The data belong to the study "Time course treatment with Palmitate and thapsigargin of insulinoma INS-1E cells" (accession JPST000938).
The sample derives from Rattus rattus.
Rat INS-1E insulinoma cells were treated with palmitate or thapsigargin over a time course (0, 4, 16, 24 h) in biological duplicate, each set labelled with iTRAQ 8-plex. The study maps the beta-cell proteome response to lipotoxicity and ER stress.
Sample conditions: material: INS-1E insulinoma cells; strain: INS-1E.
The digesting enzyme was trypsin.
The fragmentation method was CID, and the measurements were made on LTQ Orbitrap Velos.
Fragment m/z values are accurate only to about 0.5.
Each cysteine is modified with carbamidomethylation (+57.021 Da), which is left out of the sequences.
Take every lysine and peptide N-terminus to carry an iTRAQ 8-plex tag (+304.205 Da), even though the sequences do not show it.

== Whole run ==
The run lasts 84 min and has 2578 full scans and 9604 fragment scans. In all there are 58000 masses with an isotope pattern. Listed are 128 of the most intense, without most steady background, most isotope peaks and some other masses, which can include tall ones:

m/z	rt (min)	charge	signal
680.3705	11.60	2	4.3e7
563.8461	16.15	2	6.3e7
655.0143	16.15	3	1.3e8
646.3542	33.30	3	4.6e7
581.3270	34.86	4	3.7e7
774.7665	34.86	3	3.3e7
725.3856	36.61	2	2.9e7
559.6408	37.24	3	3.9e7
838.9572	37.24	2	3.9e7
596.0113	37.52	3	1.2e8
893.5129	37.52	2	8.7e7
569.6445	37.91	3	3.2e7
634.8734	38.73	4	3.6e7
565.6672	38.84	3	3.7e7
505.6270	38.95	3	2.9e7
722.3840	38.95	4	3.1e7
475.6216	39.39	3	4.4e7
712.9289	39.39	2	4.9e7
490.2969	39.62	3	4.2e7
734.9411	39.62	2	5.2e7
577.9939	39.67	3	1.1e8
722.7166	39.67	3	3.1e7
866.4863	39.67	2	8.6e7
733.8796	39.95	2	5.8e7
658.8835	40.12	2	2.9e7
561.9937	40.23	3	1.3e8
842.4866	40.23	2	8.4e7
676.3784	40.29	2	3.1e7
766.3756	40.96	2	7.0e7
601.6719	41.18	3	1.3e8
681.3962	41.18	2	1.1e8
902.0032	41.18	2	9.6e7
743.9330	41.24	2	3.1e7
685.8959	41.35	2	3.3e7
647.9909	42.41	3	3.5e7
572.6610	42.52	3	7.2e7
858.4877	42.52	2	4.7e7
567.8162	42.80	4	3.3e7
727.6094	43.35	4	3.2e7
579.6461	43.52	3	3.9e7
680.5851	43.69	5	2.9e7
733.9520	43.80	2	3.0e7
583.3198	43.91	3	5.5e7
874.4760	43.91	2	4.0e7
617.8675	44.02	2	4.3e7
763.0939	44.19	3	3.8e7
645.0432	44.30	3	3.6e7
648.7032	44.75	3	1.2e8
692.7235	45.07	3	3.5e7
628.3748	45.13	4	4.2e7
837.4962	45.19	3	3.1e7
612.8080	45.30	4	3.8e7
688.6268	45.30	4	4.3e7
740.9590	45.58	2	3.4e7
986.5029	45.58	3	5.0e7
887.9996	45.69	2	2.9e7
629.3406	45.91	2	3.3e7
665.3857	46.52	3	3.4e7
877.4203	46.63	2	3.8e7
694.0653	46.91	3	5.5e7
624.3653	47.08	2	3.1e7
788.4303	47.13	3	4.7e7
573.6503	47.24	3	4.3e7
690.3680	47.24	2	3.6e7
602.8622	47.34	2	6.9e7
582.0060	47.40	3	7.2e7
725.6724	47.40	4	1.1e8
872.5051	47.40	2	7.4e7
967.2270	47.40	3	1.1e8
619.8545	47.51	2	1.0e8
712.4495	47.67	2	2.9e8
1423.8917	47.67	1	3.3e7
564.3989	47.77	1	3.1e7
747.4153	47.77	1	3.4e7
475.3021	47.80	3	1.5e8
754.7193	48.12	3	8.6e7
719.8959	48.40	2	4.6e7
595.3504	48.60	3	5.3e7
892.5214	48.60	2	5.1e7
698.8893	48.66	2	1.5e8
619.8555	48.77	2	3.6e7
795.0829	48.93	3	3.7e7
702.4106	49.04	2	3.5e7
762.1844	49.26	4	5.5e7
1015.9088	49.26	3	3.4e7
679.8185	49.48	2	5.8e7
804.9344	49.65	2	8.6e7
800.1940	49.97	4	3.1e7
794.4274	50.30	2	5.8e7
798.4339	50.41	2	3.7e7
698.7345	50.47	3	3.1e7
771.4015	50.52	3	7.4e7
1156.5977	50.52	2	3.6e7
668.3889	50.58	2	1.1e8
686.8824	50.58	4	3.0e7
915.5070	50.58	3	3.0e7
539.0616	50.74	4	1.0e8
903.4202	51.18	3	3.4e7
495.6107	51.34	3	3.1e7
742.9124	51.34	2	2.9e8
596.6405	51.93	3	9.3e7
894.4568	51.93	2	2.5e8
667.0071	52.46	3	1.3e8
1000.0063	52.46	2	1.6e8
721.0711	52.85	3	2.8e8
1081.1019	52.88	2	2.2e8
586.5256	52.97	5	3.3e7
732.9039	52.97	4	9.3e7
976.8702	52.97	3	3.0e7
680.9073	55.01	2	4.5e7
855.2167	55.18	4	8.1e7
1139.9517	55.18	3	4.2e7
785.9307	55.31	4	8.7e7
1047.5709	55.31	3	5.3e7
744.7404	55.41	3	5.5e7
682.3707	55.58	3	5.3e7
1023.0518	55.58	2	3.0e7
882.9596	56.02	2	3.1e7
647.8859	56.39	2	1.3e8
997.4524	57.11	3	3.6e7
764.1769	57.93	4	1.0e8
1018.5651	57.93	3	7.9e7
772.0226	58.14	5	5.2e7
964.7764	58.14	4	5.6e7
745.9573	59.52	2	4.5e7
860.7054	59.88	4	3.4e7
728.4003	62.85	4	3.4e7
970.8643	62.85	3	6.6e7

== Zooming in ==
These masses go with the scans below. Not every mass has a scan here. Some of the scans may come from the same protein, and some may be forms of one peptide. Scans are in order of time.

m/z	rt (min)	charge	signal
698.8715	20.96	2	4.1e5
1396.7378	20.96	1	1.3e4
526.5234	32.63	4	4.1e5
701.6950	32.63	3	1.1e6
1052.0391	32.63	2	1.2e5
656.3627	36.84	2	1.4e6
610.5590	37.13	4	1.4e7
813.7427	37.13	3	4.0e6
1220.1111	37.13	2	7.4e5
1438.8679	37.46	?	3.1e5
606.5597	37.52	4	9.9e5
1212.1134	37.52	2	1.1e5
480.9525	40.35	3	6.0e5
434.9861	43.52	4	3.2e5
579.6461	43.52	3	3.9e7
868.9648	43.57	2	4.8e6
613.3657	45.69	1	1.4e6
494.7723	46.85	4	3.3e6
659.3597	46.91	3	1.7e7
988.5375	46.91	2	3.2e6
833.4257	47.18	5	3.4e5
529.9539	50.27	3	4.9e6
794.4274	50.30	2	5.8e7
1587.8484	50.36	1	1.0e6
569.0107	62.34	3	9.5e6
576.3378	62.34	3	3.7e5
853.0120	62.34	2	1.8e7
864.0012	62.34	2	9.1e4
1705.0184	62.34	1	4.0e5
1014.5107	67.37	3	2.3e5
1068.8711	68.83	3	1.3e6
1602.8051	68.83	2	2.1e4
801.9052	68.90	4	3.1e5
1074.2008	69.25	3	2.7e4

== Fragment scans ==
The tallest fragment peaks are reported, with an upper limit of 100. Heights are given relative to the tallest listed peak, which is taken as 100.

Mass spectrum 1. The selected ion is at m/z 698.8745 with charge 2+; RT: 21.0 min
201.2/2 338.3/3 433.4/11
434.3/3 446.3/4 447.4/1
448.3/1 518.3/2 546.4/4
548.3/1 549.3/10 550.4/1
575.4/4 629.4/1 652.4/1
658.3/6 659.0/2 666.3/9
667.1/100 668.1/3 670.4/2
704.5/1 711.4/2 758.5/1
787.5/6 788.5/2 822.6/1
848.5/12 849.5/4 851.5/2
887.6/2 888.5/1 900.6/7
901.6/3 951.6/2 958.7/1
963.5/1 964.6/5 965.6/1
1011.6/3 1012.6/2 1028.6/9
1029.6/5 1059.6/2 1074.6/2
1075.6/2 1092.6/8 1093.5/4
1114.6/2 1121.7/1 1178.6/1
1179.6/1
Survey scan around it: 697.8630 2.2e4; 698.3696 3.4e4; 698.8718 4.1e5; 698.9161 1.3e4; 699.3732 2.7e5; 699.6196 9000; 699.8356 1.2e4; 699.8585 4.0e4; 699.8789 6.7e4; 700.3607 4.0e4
Peptide: QIM(ox)EEAVTR (very likely, 90%)
Protein: Small G protein signaling modulator 1 (Sgsm1, A0A8I6A6E1, Rattus norvegicus)
Fragment annotation: 433.4 = b1, 434.3 = b1 M+1, 446.3 = y4, 447.4 = y4 M+1, 518.3 = a2, 546.4 = b2, 575.4 = y5, 851.5 = y7, 951.6 = b5, 964.6 = y8, 965.6 = y8 M+1, 1121.7 = b7

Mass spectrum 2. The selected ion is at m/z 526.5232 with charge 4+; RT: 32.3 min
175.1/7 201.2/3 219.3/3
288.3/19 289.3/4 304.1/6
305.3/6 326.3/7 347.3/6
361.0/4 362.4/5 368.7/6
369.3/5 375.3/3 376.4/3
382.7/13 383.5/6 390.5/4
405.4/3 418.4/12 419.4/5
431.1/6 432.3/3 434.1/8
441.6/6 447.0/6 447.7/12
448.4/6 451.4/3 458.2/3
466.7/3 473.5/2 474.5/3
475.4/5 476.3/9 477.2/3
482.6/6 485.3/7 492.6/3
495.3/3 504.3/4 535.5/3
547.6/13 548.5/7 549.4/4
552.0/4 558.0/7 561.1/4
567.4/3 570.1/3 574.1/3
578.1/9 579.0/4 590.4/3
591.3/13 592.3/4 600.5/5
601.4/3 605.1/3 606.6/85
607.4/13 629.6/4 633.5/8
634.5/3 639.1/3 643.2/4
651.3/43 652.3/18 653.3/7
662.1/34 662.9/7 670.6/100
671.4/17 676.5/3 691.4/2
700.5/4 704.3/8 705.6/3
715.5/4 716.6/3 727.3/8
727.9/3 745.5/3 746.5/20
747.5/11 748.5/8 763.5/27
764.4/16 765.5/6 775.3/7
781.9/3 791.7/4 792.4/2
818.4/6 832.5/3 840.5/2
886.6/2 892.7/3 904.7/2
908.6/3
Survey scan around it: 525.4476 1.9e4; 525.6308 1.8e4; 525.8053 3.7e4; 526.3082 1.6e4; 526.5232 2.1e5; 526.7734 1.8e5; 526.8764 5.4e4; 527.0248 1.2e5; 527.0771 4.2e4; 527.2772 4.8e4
Peptide: GCEIQGM(ox)LDDKGR (near certain, 99%)
Protein: RNA helicase aquarius (Aqr, A6HP79, Rattus norvegicus)
Fragment annotation: 175.1 = y1, 382.7 = b4^2, 447.7 = y5^2 or y9^3, 578.1 = y7^2, 606.6 = y8^2, 651.3 = b3, 652.3 = b3 M+1, 670.6 = y9^2, 746.5 = b4-H2O, 747.5 = b4-H2O M+1

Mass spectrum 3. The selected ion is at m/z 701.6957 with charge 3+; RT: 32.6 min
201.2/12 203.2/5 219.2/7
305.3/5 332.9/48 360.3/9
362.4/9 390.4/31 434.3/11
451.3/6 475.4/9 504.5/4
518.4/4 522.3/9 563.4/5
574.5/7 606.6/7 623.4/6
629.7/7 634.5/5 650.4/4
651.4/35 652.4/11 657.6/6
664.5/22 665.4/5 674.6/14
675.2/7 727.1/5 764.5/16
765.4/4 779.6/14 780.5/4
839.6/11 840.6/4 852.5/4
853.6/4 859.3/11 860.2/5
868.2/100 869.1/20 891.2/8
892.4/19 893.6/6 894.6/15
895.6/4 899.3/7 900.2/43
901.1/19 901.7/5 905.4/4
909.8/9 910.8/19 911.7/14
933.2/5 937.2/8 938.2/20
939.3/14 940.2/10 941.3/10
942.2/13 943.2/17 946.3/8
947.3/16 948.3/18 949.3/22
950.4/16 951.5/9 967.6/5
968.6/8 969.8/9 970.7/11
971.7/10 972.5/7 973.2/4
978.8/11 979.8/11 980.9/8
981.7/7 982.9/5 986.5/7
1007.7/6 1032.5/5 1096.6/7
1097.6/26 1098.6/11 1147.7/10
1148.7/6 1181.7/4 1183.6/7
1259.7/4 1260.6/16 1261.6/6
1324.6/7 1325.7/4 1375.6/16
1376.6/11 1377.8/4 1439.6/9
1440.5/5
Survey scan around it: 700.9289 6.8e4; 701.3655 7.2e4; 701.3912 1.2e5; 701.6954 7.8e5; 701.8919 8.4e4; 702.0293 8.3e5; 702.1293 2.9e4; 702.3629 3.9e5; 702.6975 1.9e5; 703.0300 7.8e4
Peptide: GCEIQGM(ox)LDDKGR (near certain, 99%)
Protein: RNA helicase aquarius (Aqr, A6HP79, Rattus norvegicus)
Fragment annotation: 332.9 = y3^2, 362.4 = b1, 390.4 = y4^2, 475.4 = b6^2, 522.3 = b2, 606.6 = y8^2, 623.4 = a3, 651.4 = b3, 652.4 = b3 M+1, 664.5 = y3, 665.4 = y3 M+1, 727.1 = y10^2, 764.5 = b4, 765.4 = b4 M+1, 779.6 = y4, 780.5 = y4 M+1, 892.4 = b5, 893.6 = b5 M+1, 894.6 = y5, 895.6 = y5 M+1, 1007.7 = y6, 1096.6 = b7, 1324.6 = b9, 1325.7 = b9 M+1, 1439.6 = b10, 1440.5 = b10 M+1

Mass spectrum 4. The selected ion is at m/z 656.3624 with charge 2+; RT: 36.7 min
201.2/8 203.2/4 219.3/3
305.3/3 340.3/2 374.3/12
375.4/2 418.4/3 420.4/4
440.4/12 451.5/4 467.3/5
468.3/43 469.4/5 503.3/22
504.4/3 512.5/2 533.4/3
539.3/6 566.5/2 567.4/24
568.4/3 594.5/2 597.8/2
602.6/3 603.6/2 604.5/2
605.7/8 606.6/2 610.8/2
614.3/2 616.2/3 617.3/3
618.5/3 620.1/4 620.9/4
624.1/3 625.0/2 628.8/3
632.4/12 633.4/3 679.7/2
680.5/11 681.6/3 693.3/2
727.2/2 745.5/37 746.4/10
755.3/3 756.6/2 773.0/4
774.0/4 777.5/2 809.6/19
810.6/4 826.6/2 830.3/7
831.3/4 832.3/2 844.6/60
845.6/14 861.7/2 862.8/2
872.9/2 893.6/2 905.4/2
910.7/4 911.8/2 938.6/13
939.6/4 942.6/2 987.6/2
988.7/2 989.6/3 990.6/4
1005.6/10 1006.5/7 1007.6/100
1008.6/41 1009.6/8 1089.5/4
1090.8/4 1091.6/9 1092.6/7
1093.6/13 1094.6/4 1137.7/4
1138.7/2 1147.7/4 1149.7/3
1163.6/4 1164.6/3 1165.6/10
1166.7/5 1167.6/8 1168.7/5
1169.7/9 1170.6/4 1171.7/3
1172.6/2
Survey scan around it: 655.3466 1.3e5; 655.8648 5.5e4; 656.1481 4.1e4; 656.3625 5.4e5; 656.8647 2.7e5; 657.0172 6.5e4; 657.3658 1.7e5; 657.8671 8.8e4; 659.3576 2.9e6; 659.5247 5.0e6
Peptide: YVLEEAQR (near certain, 99%)
Protein: Oxysterol-binding protein (Osbpl8, A0A0G2JXN8, Rattus norvegicus)
Fragment annotation: 374.3 = y3, 375.4 = y3 M+1, 440.4 = a1, 468.3 = b1, 469.4 = b1 M+1, 503.3 = y4, 504.4 = y4 M+1, 567.4 = b2, 568.4 = b2 M+1, 614.3 = y5-H2O, 632.4 = y5, 633.4 = y5 M+1, 680.5 = b3, 681.6 = b3 M+1, 745.5 = y6, 746.4 = y6 M+1, 809.6 = b4, 810.6 = b4 M+1, 826.6 = y7-H2O, 844.6 = y7, 845.6 = y7 M+1, 938.6 = b5, 939.6 = b5 M+1, 1137.7 = b7, 1138.7 = b7 M+1

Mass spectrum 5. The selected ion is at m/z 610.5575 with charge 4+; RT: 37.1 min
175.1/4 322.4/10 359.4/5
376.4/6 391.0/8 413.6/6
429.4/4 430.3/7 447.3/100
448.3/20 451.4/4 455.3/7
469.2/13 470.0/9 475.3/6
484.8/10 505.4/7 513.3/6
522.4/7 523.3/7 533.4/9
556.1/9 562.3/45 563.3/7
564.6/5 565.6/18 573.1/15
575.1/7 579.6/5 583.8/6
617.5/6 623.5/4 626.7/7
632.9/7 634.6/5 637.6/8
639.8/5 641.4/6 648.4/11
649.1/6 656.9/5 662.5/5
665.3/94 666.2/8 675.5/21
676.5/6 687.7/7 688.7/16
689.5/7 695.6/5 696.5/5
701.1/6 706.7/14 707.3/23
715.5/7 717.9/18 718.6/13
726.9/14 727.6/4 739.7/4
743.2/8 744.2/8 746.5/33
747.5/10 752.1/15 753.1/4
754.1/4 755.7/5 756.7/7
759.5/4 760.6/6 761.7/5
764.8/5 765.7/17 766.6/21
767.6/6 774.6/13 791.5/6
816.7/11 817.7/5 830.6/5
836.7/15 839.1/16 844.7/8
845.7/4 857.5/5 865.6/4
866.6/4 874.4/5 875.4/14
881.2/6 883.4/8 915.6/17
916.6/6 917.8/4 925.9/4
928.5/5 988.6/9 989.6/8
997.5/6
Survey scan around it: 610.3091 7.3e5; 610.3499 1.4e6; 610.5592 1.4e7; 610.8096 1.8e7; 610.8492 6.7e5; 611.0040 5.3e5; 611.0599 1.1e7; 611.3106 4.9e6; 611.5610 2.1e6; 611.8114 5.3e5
Peptide: W(diox)REEQTERLEALDANSR (very likely, 90%)
Protein: Clathrin light chain A (Clta, P08081, Rattus norvegicus)
Fragment annotation: 175.1 = y1, 447.3 = y4, 448.3 = y4 M+1, 484.8 = b8^3, 523.3 = b1, 533.4 = b5^2, 562.3 = y5, 563.3 = y5 M+1, 565.6 = b10^3, 573.1 = y10^2, 637.6 = y11^2, 648.4 = b7^2, 662.5 = b2-NH3, 665.3 = b13^3, 675.5 = y6, 676.5 = y6 M+1, 746.5 = y7, 747.5 = y7 M+1, 752.1 = y13^2, 816.7 = y14^2, 875.4 = y8, 883.4 = b11^2, 988.6 = y9

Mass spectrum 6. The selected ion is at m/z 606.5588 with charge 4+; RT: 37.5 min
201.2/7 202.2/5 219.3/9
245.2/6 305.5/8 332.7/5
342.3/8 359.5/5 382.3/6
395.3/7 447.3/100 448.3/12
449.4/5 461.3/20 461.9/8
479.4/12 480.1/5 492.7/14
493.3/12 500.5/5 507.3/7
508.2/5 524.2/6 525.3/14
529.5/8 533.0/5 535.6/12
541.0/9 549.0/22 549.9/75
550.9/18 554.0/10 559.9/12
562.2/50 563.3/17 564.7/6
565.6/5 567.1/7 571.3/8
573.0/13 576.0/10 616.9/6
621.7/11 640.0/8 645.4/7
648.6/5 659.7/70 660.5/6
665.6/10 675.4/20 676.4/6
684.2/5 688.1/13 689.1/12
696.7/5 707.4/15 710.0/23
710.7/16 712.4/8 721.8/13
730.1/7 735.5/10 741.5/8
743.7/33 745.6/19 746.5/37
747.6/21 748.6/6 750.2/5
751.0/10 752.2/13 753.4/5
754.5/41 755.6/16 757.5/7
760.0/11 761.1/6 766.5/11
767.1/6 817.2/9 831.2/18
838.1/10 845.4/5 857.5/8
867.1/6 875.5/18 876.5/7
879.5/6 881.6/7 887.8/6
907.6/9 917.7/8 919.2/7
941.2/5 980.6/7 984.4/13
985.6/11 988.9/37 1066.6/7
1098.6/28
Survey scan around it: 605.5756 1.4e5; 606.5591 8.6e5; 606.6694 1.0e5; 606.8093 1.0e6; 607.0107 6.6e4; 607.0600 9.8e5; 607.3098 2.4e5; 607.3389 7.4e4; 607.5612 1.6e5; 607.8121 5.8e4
Relative to scan 5, this peptide measures about 15.99 Da lighter. Shared peaks include that scan's y4, y5, y6, y7, y8, y10^2 and y13^2. Shifted by that mass, divided by the ion's charge: that scan's b1 to 507.3, b5^2 to 525.3, b13^3 to 659.7.
Peptide: W(ox)REEQTERLEALDANSR (very likely, 85%)
Protein: Clathrin light chain A (Clta, P08081, Rattus norvegicus)
Fragment annotation: 245.2 = y2-NH3, 447.3 = y4, 448.3 = y4 M+1, 461.3 = b4^2, 479.4 = a1, 507.3 = b1, 525.3 = b5^2, 562.2 = y5, 563.3 = y5 M+1, 573.0 = y10^2, 576.0 = b6^2, 659.7 = b13^3, 675.4 = y6, 676.4 = y6 M+1, 688.1 = y12^2, 746.5 = y7, 747.6 = y7 M+1, 752.2 = y13^2, 857.5 = y8-H2O, 875.5 = y8, 876.5 = y8 M+1, 988.9 = b13^2

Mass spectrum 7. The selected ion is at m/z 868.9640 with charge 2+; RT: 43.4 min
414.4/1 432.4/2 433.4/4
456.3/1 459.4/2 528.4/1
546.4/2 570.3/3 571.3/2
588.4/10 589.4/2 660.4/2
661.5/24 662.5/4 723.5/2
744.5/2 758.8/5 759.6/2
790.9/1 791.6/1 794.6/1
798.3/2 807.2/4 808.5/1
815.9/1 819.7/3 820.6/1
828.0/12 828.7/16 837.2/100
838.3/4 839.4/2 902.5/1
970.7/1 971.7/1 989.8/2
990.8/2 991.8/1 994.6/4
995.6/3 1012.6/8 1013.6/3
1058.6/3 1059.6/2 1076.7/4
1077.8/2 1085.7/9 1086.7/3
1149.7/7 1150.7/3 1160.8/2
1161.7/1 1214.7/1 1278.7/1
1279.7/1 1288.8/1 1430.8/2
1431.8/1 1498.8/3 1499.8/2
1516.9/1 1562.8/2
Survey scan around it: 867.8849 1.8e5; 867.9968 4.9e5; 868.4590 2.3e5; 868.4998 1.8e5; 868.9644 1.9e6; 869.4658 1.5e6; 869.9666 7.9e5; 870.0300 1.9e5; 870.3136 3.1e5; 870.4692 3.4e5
Peptide: QLDM(ox)ILDEQRR (near certain, 99%)
Protein: Protein ERGIC-53 (Lman1, Q62902, Rattus norvegicus)
Fragment annotation: 433.4 = b1, 459.4 = y3, 570.3 = y4-H2O, 588.4 = y4, 589.4 = y4 M+1, 661.5 = b3, 662.5 = b3 M+1, 1058.6 = y8-H2O, 1076.7 = y8, 1077.8 = y8 M+1, 1149.7 = b7, 1150.7 = b7 M+1

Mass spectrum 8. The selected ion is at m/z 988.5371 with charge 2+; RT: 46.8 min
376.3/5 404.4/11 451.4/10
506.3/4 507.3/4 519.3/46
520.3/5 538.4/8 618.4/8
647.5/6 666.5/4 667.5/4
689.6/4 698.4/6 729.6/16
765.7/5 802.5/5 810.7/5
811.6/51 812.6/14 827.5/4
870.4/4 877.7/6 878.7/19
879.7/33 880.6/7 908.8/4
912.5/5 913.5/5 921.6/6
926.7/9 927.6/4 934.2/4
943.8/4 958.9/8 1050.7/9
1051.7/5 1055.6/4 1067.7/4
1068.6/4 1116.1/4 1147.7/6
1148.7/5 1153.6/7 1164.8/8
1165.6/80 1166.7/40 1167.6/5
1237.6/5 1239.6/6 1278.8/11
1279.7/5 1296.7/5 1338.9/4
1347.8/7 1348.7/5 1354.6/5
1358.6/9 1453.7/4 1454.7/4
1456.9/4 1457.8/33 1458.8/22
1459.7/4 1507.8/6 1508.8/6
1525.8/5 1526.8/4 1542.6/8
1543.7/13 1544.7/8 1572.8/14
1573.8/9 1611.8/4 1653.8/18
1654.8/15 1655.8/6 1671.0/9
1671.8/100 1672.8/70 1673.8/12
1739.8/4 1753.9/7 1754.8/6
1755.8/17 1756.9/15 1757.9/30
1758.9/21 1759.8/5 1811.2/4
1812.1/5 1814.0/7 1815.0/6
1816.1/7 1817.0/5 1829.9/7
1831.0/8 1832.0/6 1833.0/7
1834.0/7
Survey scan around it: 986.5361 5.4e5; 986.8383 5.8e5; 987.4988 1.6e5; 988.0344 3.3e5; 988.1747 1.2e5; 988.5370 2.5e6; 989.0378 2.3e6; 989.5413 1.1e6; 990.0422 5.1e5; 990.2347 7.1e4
Peptide: VDVFREDLCSK (near certain, 99%)
Protein: Proteasome activator complex subunit 1 (Psme1, Q63797, Rattus norvegicus)
Fragment annotation: 376.3 = a1, 404.4 = b1, 451.4 = y1, 519.3 = b2, 538.4 = y2, 618.4 = b3, 698.4 = y3, 729.6 = y9^2, 811.6 = y4, 812.6 = y4 M+1, 921.6 = b5, 926.7 = y5, 927.6 = y5 M+1, 1050.7 = b6, 1051.7 = b6 M+1, 1055.6 = y6, 1147.7 = b7-H2O, 1165.6 = b7, 1166.7 = b7 M+1, 1278.8 = b8, 1279.7 = b8 M+1, 1358.6 = y8, 1457.8 = y9, 1458.8 = y9 M+1, 1507.8 = b10-H2O, 1508.8 = b10-NH3, 1525.8 = b10, 1526.8 = b10 M+1, 1572.8 = y10, 1573.8 = y10 M+1

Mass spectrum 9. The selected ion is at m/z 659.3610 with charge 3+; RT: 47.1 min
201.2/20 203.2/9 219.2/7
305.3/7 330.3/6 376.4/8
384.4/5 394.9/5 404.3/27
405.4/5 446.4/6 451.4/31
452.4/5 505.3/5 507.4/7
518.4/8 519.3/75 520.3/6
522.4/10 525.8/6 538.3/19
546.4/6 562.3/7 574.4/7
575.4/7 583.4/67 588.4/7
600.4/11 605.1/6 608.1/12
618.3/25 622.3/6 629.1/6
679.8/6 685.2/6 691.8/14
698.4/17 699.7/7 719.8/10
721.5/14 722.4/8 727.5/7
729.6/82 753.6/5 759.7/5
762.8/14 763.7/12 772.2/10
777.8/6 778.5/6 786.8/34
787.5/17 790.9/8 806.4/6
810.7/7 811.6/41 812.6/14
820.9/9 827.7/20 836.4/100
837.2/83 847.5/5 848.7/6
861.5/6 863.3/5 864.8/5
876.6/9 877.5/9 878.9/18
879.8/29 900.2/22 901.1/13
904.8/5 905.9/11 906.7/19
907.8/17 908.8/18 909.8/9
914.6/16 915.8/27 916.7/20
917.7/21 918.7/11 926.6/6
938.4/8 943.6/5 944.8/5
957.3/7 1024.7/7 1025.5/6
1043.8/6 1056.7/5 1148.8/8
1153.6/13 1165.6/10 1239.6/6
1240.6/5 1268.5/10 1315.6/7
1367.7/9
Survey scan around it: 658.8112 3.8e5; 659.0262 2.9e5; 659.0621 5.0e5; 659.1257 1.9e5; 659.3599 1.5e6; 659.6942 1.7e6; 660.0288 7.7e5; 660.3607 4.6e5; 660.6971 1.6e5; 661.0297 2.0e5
Same neutral mass as scan 8, in a different charge state and at about the same time. The peaks in common include scan 8's b3, b7, y1, y2, y3, y4, y5 and y9^2.
Peptide: VDVFREDLCSK (near certain, 99%)
Protein: Proteasome activator complex subunit 1 (Psme1, Q63797, Rattus norvegicus)
Fragment annotation: 376.4 = a1, 404.3 = b1, 405.4 = b1 M+1, 451.4 = y1, 452.4 = y1 M+1, 519.3 = b2, 520.3 = b2 M+1, 525.8 = b6^2, 538.3 = y2, 583.4 = b7^2, 600.4 = b3-H2O, 618.3 = b3, 698.4 = y3, 719.8 = b9^2, 729.6 = y9^2, 786.8 = y10^2, 811.6 = y4, 812.6 = y4 M+1, 926.6 = y5, 1165.6 = b7

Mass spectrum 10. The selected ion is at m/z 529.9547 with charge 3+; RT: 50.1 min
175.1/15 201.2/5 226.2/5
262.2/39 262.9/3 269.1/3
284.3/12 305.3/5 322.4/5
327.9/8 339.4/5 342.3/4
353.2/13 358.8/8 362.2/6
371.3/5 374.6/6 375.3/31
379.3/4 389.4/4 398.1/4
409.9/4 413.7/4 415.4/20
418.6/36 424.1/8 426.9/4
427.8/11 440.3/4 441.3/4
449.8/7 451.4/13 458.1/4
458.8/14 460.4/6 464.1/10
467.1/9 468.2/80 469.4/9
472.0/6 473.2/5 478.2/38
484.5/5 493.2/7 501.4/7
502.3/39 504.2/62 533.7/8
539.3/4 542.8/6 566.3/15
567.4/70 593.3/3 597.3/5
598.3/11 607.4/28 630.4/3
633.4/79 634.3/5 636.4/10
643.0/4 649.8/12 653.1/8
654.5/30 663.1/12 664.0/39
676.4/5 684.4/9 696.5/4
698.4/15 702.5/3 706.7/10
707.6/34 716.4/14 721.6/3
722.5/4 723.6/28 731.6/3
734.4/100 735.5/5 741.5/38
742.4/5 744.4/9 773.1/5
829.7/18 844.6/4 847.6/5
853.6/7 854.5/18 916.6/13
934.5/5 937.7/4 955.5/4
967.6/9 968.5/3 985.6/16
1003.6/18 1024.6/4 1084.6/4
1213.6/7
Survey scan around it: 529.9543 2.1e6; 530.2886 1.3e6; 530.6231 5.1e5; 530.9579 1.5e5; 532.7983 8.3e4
Peptide: YVSSLTEEISR (near certain, 99%)
Protein: Protein ERGIC-53 (Lman1, Q62902, Rattus norvegicus)
Fragment annotation: 175.1 = y1, 262.2 = y2, 284.3 = b2^2, 375.3 = y3, 415.4 = y7-H2O^2, 427.8 = b5^2, 440.3 = a1, 458.8 = y8-H2O^2, 468.2 = b1 or y8^2, 478.2 = b6^2, 504.2 = y4, 539.3 = a2, 567.4 = b2, 598.3 = b8-H2O^2, 607.4 = b8^2, 633.4 = y5, 634.3 = y5 M+1, 636.4 = b3-H2O, 654.5 = b3, 664.0 = b9^2, 698.4 = b10-H2O^2, 707.6 = b10^2, 716.4 = y6-H2O, 723.6 = b4-H2O, 734.4 = y6, 735.5 = y6 M+1, 741.5 = b4, 742.4 = b4 M+1, 847.6 = y7, 854.5 = b5, 934.5 = y8, 955.5 = b6, 1084.6 = b7, 1213.6 = b8

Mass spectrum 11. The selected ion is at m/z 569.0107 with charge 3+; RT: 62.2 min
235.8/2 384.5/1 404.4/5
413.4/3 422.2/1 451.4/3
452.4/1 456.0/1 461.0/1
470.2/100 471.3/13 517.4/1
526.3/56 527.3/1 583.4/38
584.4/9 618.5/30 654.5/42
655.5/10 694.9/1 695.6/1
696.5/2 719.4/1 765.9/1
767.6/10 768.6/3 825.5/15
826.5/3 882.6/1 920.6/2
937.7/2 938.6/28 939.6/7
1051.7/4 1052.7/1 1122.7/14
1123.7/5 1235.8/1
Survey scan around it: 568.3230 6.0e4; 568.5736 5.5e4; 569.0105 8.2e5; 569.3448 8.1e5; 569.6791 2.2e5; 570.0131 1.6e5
Peptide: VYEELLAIPVVR (near certain, 99%)
Protein: Bifunctional glutamate/proline--tRNA ligase (Eprs1, A0A8I6GJ92, Rattus norvegicus)
Fragment annotation: 235.8 = y4^2, 404.4 = b1, 413.4 = b4^2, 470.2 = y4, 471.3 = y4 M+1, 526.3 = b6^2, 583.4 = y5, 584.4 = y5 M+1, 618.5 = b8^2, 654.5 = y6, 655.5 = y6 M+1, 696.5 = b3, 767.6 = y7, 768.6 = y7 M+1, 825.5 = b4, 826.5 = b4 M+1, 938.6 = b5, 939.6 = b5 M+1, 1051.7 = b6, 1052.7 = b6 M+1, 1122.7 = b7, 1123.7 = b7 M+1, 1235.8 = b8

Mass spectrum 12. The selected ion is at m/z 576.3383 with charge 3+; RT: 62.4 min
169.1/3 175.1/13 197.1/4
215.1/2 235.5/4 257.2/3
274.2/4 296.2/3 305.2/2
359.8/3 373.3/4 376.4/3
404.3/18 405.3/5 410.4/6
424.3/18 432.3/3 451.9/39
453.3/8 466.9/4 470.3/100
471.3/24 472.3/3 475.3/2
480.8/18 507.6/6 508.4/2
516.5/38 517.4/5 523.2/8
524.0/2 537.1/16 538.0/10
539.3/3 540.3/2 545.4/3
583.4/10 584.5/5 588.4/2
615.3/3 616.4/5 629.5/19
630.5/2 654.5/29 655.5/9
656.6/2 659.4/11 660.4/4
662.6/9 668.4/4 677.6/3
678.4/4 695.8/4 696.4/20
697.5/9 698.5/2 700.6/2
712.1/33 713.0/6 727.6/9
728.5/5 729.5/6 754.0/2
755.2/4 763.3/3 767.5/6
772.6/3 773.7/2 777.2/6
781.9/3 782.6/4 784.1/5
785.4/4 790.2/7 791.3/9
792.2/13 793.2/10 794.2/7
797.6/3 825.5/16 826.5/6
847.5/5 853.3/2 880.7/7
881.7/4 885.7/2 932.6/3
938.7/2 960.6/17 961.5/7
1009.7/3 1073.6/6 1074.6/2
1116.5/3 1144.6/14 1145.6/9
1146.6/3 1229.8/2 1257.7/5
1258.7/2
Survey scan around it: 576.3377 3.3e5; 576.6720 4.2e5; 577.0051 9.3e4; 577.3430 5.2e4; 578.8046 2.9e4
Relative to scan 11, the neutral mass is about 21.98 Da heavier. The peaks in common include that scan's b1, b3, y4, y5, y6 and y7. Shifted by that mass, divided by the ion's charge: that scan's b4 to 847.5, b4^2 to 424.3, b5 to 960.6, b6 to 1073.6, b6^2 to 537.1.
Peptide: VYEELLAIPVVR + a sodium ion in place of a proton (+21.982 Da) (site open) (very likely, 90%)
Protein: Bifunctional glutamate/proline--tRNA ligase (Eprs1, A0A8I6GJ92, Rattus norvegicus)
Fragment annotation: 175.1 = y1, 257.2 = y2-NH3, 274.2 = y2, 373.3 = y3, 404.3 = b1, 405.3 = b1 M+1, 424.3 = b4^2, 453.3 = y4-NH3, 470.3 = y4, 471.3 = y4 M+1, 480.8 = b5^2, 516.5 = y9^2, 537.1 = b6^2, 583.4 = y5, 584.5 = y5 M+1, 629.5 = b8^2, 654.5 = y6, 655.5 = y6 M+1, 662.6 = y11^2, 668.4 = a3, 696.4 = b3, 697.5 = b3 M+1, 727.6 = b10^2, 767.5 = y7, 847.5 = b4, 880.7 = y8, 881.7 = y8 M+1, 960.6 = b5, 961.5 = b5 M+1, 1073.6 = b6, 1074.6 = b6 M+1, 1144.6 = b7, 1145.6 = b7 M+1, 1257.7 = b8, 1258.7 = b8 M+1

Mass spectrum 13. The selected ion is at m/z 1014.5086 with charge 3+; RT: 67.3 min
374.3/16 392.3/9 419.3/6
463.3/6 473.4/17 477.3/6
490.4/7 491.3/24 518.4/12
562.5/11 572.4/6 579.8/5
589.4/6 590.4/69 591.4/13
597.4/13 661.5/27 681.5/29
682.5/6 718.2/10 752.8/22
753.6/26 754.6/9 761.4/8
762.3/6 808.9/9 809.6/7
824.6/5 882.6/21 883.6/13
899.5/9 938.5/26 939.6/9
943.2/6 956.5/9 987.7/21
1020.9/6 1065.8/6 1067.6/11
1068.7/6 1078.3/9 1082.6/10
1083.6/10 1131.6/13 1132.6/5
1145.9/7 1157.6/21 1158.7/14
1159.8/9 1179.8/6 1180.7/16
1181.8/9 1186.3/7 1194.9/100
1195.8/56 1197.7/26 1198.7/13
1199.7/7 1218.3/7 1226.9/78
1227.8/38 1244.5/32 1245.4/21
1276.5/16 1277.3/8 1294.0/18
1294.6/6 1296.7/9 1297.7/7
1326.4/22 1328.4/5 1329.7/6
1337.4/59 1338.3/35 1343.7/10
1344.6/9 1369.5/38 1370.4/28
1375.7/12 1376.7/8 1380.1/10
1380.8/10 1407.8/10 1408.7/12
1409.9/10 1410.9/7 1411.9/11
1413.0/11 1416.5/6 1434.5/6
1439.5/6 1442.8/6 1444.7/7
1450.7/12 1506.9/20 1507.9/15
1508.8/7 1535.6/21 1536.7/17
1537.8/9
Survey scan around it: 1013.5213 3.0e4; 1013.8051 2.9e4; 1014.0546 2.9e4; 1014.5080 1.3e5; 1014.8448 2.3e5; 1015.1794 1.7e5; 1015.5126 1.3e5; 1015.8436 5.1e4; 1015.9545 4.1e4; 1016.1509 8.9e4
Peptide: NVYPTYDFACPIVDSIEGVTHALR (near certain, 99%)
Protein: Bifunctional glutamate/proline--tRNA ligase (Eprs1, A0A8I6GJ92, Rattus norvegicus)
Fragment annotation: 419.3 = b1, 490.4 = a2, 518.4 = b2, 597.4 = y5, 681.5 = b3, 682.5 = b3 M+1, 753.6 = y7, 754.6 = y7 M+1, 761.4 = b4-NH3, 882.6 = y8, 883.6 = y8 M+1, 943.2 = y17^2, 1082.6 = y10, 1157.6 = b7, 1158.7 = b7 M+1, 1197.7 = y11, 1198.7 = y11 M+1, 1296.7 = y12, 1297.7 = y12 M+1, 1375.7 = b9, 1376.7 = b9 M+1, 1434.5 = b23^2, 1506.9 = y14, 1507.9 = y14 M+1, 1535.6 = b10, 1536.7 = b10 M+1

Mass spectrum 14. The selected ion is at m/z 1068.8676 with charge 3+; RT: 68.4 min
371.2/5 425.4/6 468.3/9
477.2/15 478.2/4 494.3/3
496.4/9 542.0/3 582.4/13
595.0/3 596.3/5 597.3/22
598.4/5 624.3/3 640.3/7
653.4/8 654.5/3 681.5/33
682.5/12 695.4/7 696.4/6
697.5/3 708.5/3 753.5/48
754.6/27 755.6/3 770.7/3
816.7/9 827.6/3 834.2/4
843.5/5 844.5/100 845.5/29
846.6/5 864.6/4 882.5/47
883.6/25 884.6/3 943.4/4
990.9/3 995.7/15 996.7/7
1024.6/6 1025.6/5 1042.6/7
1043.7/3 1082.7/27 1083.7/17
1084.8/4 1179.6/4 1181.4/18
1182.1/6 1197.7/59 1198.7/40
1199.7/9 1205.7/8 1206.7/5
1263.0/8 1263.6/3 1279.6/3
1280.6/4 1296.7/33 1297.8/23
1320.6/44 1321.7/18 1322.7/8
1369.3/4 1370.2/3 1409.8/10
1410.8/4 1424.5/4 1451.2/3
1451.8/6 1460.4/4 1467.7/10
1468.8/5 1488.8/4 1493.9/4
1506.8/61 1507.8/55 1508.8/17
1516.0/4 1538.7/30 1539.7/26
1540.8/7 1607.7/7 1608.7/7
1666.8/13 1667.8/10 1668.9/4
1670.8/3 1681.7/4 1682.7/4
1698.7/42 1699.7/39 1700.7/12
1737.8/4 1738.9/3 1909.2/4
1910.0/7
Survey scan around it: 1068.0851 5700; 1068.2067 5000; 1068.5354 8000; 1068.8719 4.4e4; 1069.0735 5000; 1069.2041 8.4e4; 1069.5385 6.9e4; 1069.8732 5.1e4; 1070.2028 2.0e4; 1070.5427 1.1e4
Compared with scan 13, the neutral mass is about 163.08 Da heavier. Recurring here: that scan's y5, y7, y8, y10, y11, y12 and y14. Shifted by that mass: scan 13's b1 to 582.4 (b2 here), b2 to 681.5 (b3 here), b3 to 844.5 (b4 here), b7 to 1320.6 (b8 here), b9 to 1538.7 (b10 here).
Peptide: YNVYPTYDFACPIVDSIEGVTHALR (near certain, 99%)
Protein: Bifunctional glutamate/proline--tRNA ligase (Eprs1, A0A8I6GJ92, Rattus norvegicus)
Fragment annotation: 468.3 = b1, 496.4 = y4, 582.4 = b2, 597.3 = y5, 598.4 = y5 M+1, 653.4 = a3, 681.5 = b3, 682.5 = b3 M+1, 753.5 = y7, 754.6 = y7 M+1, 844.5 = b4, 845.5 = b4 M+1, 882.5 = y8, 883.6 = y8 M+1, 995.7 = y9, 996.7 = y9 M+1, 1024.6 = b6-H2O, 1042.6 = b6, 1043.7 = b6 M+1, 1082.7 = y10, 1083.7 = y10 M+1, 1179.6 = y11-H2O, 1181.4 = y21^2, 1197.7 = y11, 1198.7 = y11 M+1, 1205.7 = b7, 1206.7 = b7 M+1, 1263.0 = y22^2, 1296.7 = y12, 1297.8 = y12 M+1, 1320.6 = b8, 1321.7 = b8 M+1, 1369.3 = y24^2, 1409.8 = y13, 1410.8 = y13 M+1, 1467.7 = b9, 1468.8 = b9 M+1, 1506.8 = y14, 1507.8 = y14 M+1, 1516.0 = b24^2, 1538.7 = b10, 1539.7 = b10 M+1, 1666.8 = y15, 1667.8 = y15 M+1, 1670.8 = a11, 1681.7 = b11-NH3, 1682.7 = b11-NH3 M+1, 1698.7 = b11, 1699.7 = b11 M+1, 1737.8 = y16, 1738.9 = y16 M+1

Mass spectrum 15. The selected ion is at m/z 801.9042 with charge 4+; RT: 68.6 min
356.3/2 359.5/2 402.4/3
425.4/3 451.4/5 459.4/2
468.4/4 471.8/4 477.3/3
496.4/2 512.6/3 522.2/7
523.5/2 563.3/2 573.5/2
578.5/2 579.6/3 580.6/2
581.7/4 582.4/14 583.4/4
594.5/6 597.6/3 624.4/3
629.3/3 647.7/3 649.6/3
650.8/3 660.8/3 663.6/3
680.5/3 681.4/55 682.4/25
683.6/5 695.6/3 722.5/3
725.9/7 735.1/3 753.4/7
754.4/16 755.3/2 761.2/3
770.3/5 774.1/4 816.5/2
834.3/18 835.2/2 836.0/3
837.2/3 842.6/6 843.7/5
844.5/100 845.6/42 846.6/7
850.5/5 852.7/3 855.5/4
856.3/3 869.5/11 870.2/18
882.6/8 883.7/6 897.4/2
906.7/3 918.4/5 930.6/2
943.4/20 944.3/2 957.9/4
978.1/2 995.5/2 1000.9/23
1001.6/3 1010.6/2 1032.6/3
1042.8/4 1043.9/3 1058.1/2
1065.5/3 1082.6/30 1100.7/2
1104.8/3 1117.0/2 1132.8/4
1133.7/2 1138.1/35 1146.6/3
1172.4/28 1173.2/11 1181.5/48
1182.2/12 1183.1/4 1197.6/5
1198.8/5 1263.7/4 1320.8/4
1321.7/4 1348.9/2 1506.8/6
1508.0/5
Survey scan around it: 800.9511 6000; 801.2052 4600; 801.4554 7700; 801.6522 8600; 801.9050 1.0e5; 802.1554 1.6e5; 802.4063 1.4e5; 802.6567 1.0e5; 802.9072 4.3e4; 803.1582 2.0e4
The same neutral mass as scan 14, in a different charge state and at about the same time. Shared peaks include scan 14's b2, b3, b4, b8, y4, y8, y10 and y21^2.
Peptide: YNVYPTYDFACPIVDSIEGVTHALR (near certain, 99%)
Protein: Bifunctional glutamate/proline--tRNA ligase (Eprs1, A0A8I6GJ92, Rattus norvegicus)
Fragment annotation: 468.4 = b1, 496.4 = y4, 582.4 = b2, 583.4 = b2 M+1, 681.4 = b3, 682.4 = b3 M+1, 834.3 = y15^2, 844.5 = b4, 845.6 = b4 M+1, 869.5 = y16^2, 882.6 = y8, 943.4 = y17^2, 1000.9 = y18^2, 1082.6 = y10, 1172.4 = y21-H2O^2, 1181.5 = y21^2, 1320.8 = b8, 1321.7 = b8 M+1

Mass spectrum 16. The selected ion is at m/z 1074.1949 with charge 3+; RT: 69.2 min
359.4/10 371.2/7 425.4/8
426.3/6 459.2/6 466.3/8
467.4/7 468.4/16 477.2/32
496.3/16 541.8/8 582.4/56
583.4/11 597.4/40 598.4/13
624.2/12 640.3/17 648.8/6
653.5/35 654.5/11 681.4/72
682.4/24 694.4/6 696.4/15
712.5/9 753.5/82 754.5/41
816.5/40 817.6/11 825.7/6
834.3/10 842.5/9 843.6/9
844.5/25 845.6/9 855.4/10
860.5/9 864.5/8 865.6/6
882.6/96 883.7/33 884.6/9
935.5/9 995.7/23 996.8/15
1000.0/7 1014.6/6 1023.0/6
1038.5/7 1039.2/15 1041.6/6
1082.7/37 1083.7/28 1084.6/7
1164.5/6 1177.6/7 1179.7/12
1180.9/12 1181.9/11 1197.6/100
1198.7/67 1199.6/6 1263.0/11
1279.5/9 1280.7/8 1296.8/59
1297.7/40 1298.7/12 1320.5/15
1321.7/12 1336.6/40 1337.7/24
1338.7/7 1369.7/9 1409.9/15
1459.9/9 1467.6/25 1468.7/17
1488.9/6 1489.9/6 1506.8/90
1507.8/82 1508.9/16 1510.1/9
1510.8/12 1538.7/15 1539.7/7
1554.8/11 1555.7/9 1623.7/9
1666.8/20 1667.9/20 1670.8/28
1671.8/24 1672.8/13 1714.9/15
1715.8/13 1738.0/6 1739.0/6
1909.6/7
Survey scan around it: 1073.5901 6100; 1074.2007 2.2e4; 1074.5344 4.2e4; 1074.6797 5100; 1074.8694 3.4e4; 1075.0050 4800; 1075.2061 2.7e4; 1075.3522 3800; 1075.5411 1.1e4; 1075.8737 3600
Compared with scan 15, the neutral mass is about 15.98 Da heavier. The peaks in common include that scan's b1, b2, b3, b4, y4, y8, y10 and y15^2. Shifted by that mass: that scan's b8 to 1336.6.
Peptide: YNVYP(ox)TYDFACPIVDSIEGVTHALR (likely, 70%)
Protein: Bifunctional glutamate/proline--tRNA ligase (Eprs1, A0A8I6GJ92, Rattus norvegicus), if the peptide is right
Fragment annotation: 359.4 = y3, 468.4 = b1, 496.3 = y4, 541.8 = y10^2, 582.4 = b2, 583.4 = b2 M+1, 597.4 = y5, 598.4 = y5 M+1, 648.8 = y12^2, 653.5 = a3, 681.4 = b3, 682.4 = b3 M+1, 696.4 = y6, 753.5 = y7, 754.5 = y7 M+1, 816.5 = a4, 834.3 = y15^2, 844.5 = b4, 845.6 = b4 M+1, 860.5 = y16-H2O^2, 864.5 = y8-H2O, 882.6 = y8, 883.7 = y8 M+1, 995.7 = y9, 996.8 = y9 M+1, 1041.6 = b6-NH3, 1082.7 = y10, 1083.7 = y10 M+1, 1179.7 = y11-H2O, 1197.6 = y11, 1198.7 = y11 M+1, 1263.0 = b19^2, 1296.8 = y12, 1297.7 = y12 M+1, 1320.5 = y23^2, 1336.6 = b8, 1337.7 = b8 M+1, 1409.9 = y13, 1467.6 = b23^2, 1488.9 = y14-H2O, 1489.9 = y14-NH3, 1506.8 = y14, 1507.8 = y14 M+1, 1554.8 = b10, 1555.7 = b10 M+1, 1666.8 = y15, 1667.9 = y15 M+1, 1714.9 = b11, 1715.8 = b11 M+1, 1738.0 = y16, 1739.0 = y16 M+1

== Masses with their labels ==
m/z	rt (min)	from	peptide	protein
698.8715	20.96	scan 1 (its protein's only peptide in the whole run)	QIM(ox)EEAVTR	Sgsm1 (rests on one peptide)
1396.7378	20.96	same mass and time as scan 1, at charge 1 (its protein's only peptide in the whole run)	QIM(ox)EEAVTR	Sgsm1 (rests on one peptide)
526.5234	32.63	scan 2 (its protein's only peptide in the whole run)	GCEIQGM(ox)LDDKGR	Aqr (rests on one peptide)
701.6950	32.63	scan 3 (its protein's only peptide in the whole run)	GCEIQGM(ox)LDDKGR	Aqr (rests on one peptide)
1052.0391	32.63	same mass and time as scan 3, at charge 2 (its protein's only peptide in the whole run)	GCEIQGM(ox)LDDKGR	Aqr (rests on one peptide)
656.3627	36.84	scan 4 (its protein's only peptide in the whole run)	YVLEEAQR	Osbpl8 (rests on one peptide)
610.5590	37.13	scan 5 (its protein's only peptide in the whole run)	W(diox)REEQTERLEALDANSR	Clta (rests on one peptide)
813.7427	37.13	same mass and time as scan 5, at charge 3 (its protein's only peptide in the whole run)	W(diox)REEQTERLEALDANSR	Clta (rests on one peptide)
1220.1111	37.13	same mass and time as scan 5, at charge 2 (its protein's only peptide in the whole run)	W(diox)REEQTERLEALDANSR	Clta (rests on one peptide)
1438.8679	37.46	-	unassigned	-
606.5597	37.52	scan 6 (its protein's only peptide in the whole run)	W(ox)REEQTERLEALDANSR	Clta (rests on one peptide)
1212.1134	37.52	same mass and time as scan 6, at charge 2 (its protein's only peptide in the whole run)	W(ox)REEQTERLEALDANSR	Clta (rests on one peptide)
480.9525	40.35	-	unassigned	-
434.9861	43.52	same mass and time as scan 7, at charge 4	QLDM(ox)ILDEQRR	Lman1
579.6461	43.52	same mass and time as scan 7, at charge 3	QLDM(ox)ILDEQRR	Lman1
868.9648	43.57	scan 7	QLDM(ox)ILDEQRR	Lman1
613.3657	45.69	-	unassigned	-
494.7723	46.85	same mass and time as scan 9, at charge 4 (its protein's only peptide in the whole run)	VDVFREDLCSK	Psme1 (rests on one peptide)
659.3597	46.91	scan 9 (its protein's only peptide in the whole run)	VDVFREDLCSK	Psme1 (rests on one peptide)
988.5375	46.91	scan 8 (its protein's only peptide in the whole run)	VDVFREDLCSK	Psme1 (rests on one peptide)
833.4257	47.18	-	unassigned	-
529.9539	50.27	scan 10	YVSSLTEEISR	Lman1
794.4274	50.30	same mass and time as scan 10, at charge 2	YVSSLTEEISR	Lman1
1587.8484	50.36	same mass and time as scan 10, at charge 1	YVSSLTEEISR	Lman1
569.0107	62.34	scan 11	VYEELLAIPVVR	Eprs1
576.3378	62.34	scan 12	VYEELLAIPVVR and a sodium ion in place of a proton (+21.982 Da), position not fixed by the fragments	Eprs1
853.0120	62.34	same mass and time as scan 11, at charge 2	VYEELLAIPVVR	Eprs1
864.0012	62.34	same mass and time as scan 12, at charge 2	VYEELLAIPVVR + a sodium ion in place of a proton (+21.982 Da) (site open)	Eprs1
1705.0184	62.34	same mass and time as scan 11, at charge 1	VYEELLAIPVVR	Eprs1
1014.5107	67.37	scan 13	NVYPTYDFACPIVDSIEGVTHALR	Eprs1
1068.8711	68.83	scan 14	YNVYPTYDFACPIVDSIEGVTHALR	Eprs1
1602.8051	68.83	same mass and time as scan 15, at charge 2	YNVYPTYDFACPIVDSIEGVTHALR	Eprs1
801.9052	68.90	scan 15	YNVYPTYDFACPIVDSIEGVTHALR	Eprs1
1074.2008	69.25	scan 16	YNVYP(ox)TYDFACPIVDSIEGVTHALR (uncertain)	Eprs1, if the peptide is right

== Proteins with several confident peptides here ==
- Scans 7 and 10: 2 peptides of Protein ERGIC-53 (Lman1, Q62902, Rattus norvegicus). These scans cover residues 359-380 of its 517 residues.
- Scans 11, 12, 13, 14 and 15: 3 peptides of Bifunctional glutamate/proline--tRNA ligase (Eprs1, A0A8I6GJ92, Rattus norvegicus). These scans cover residues 371-395 and 1203-1214 of its 1519 residues. Scan 16 may belong here too.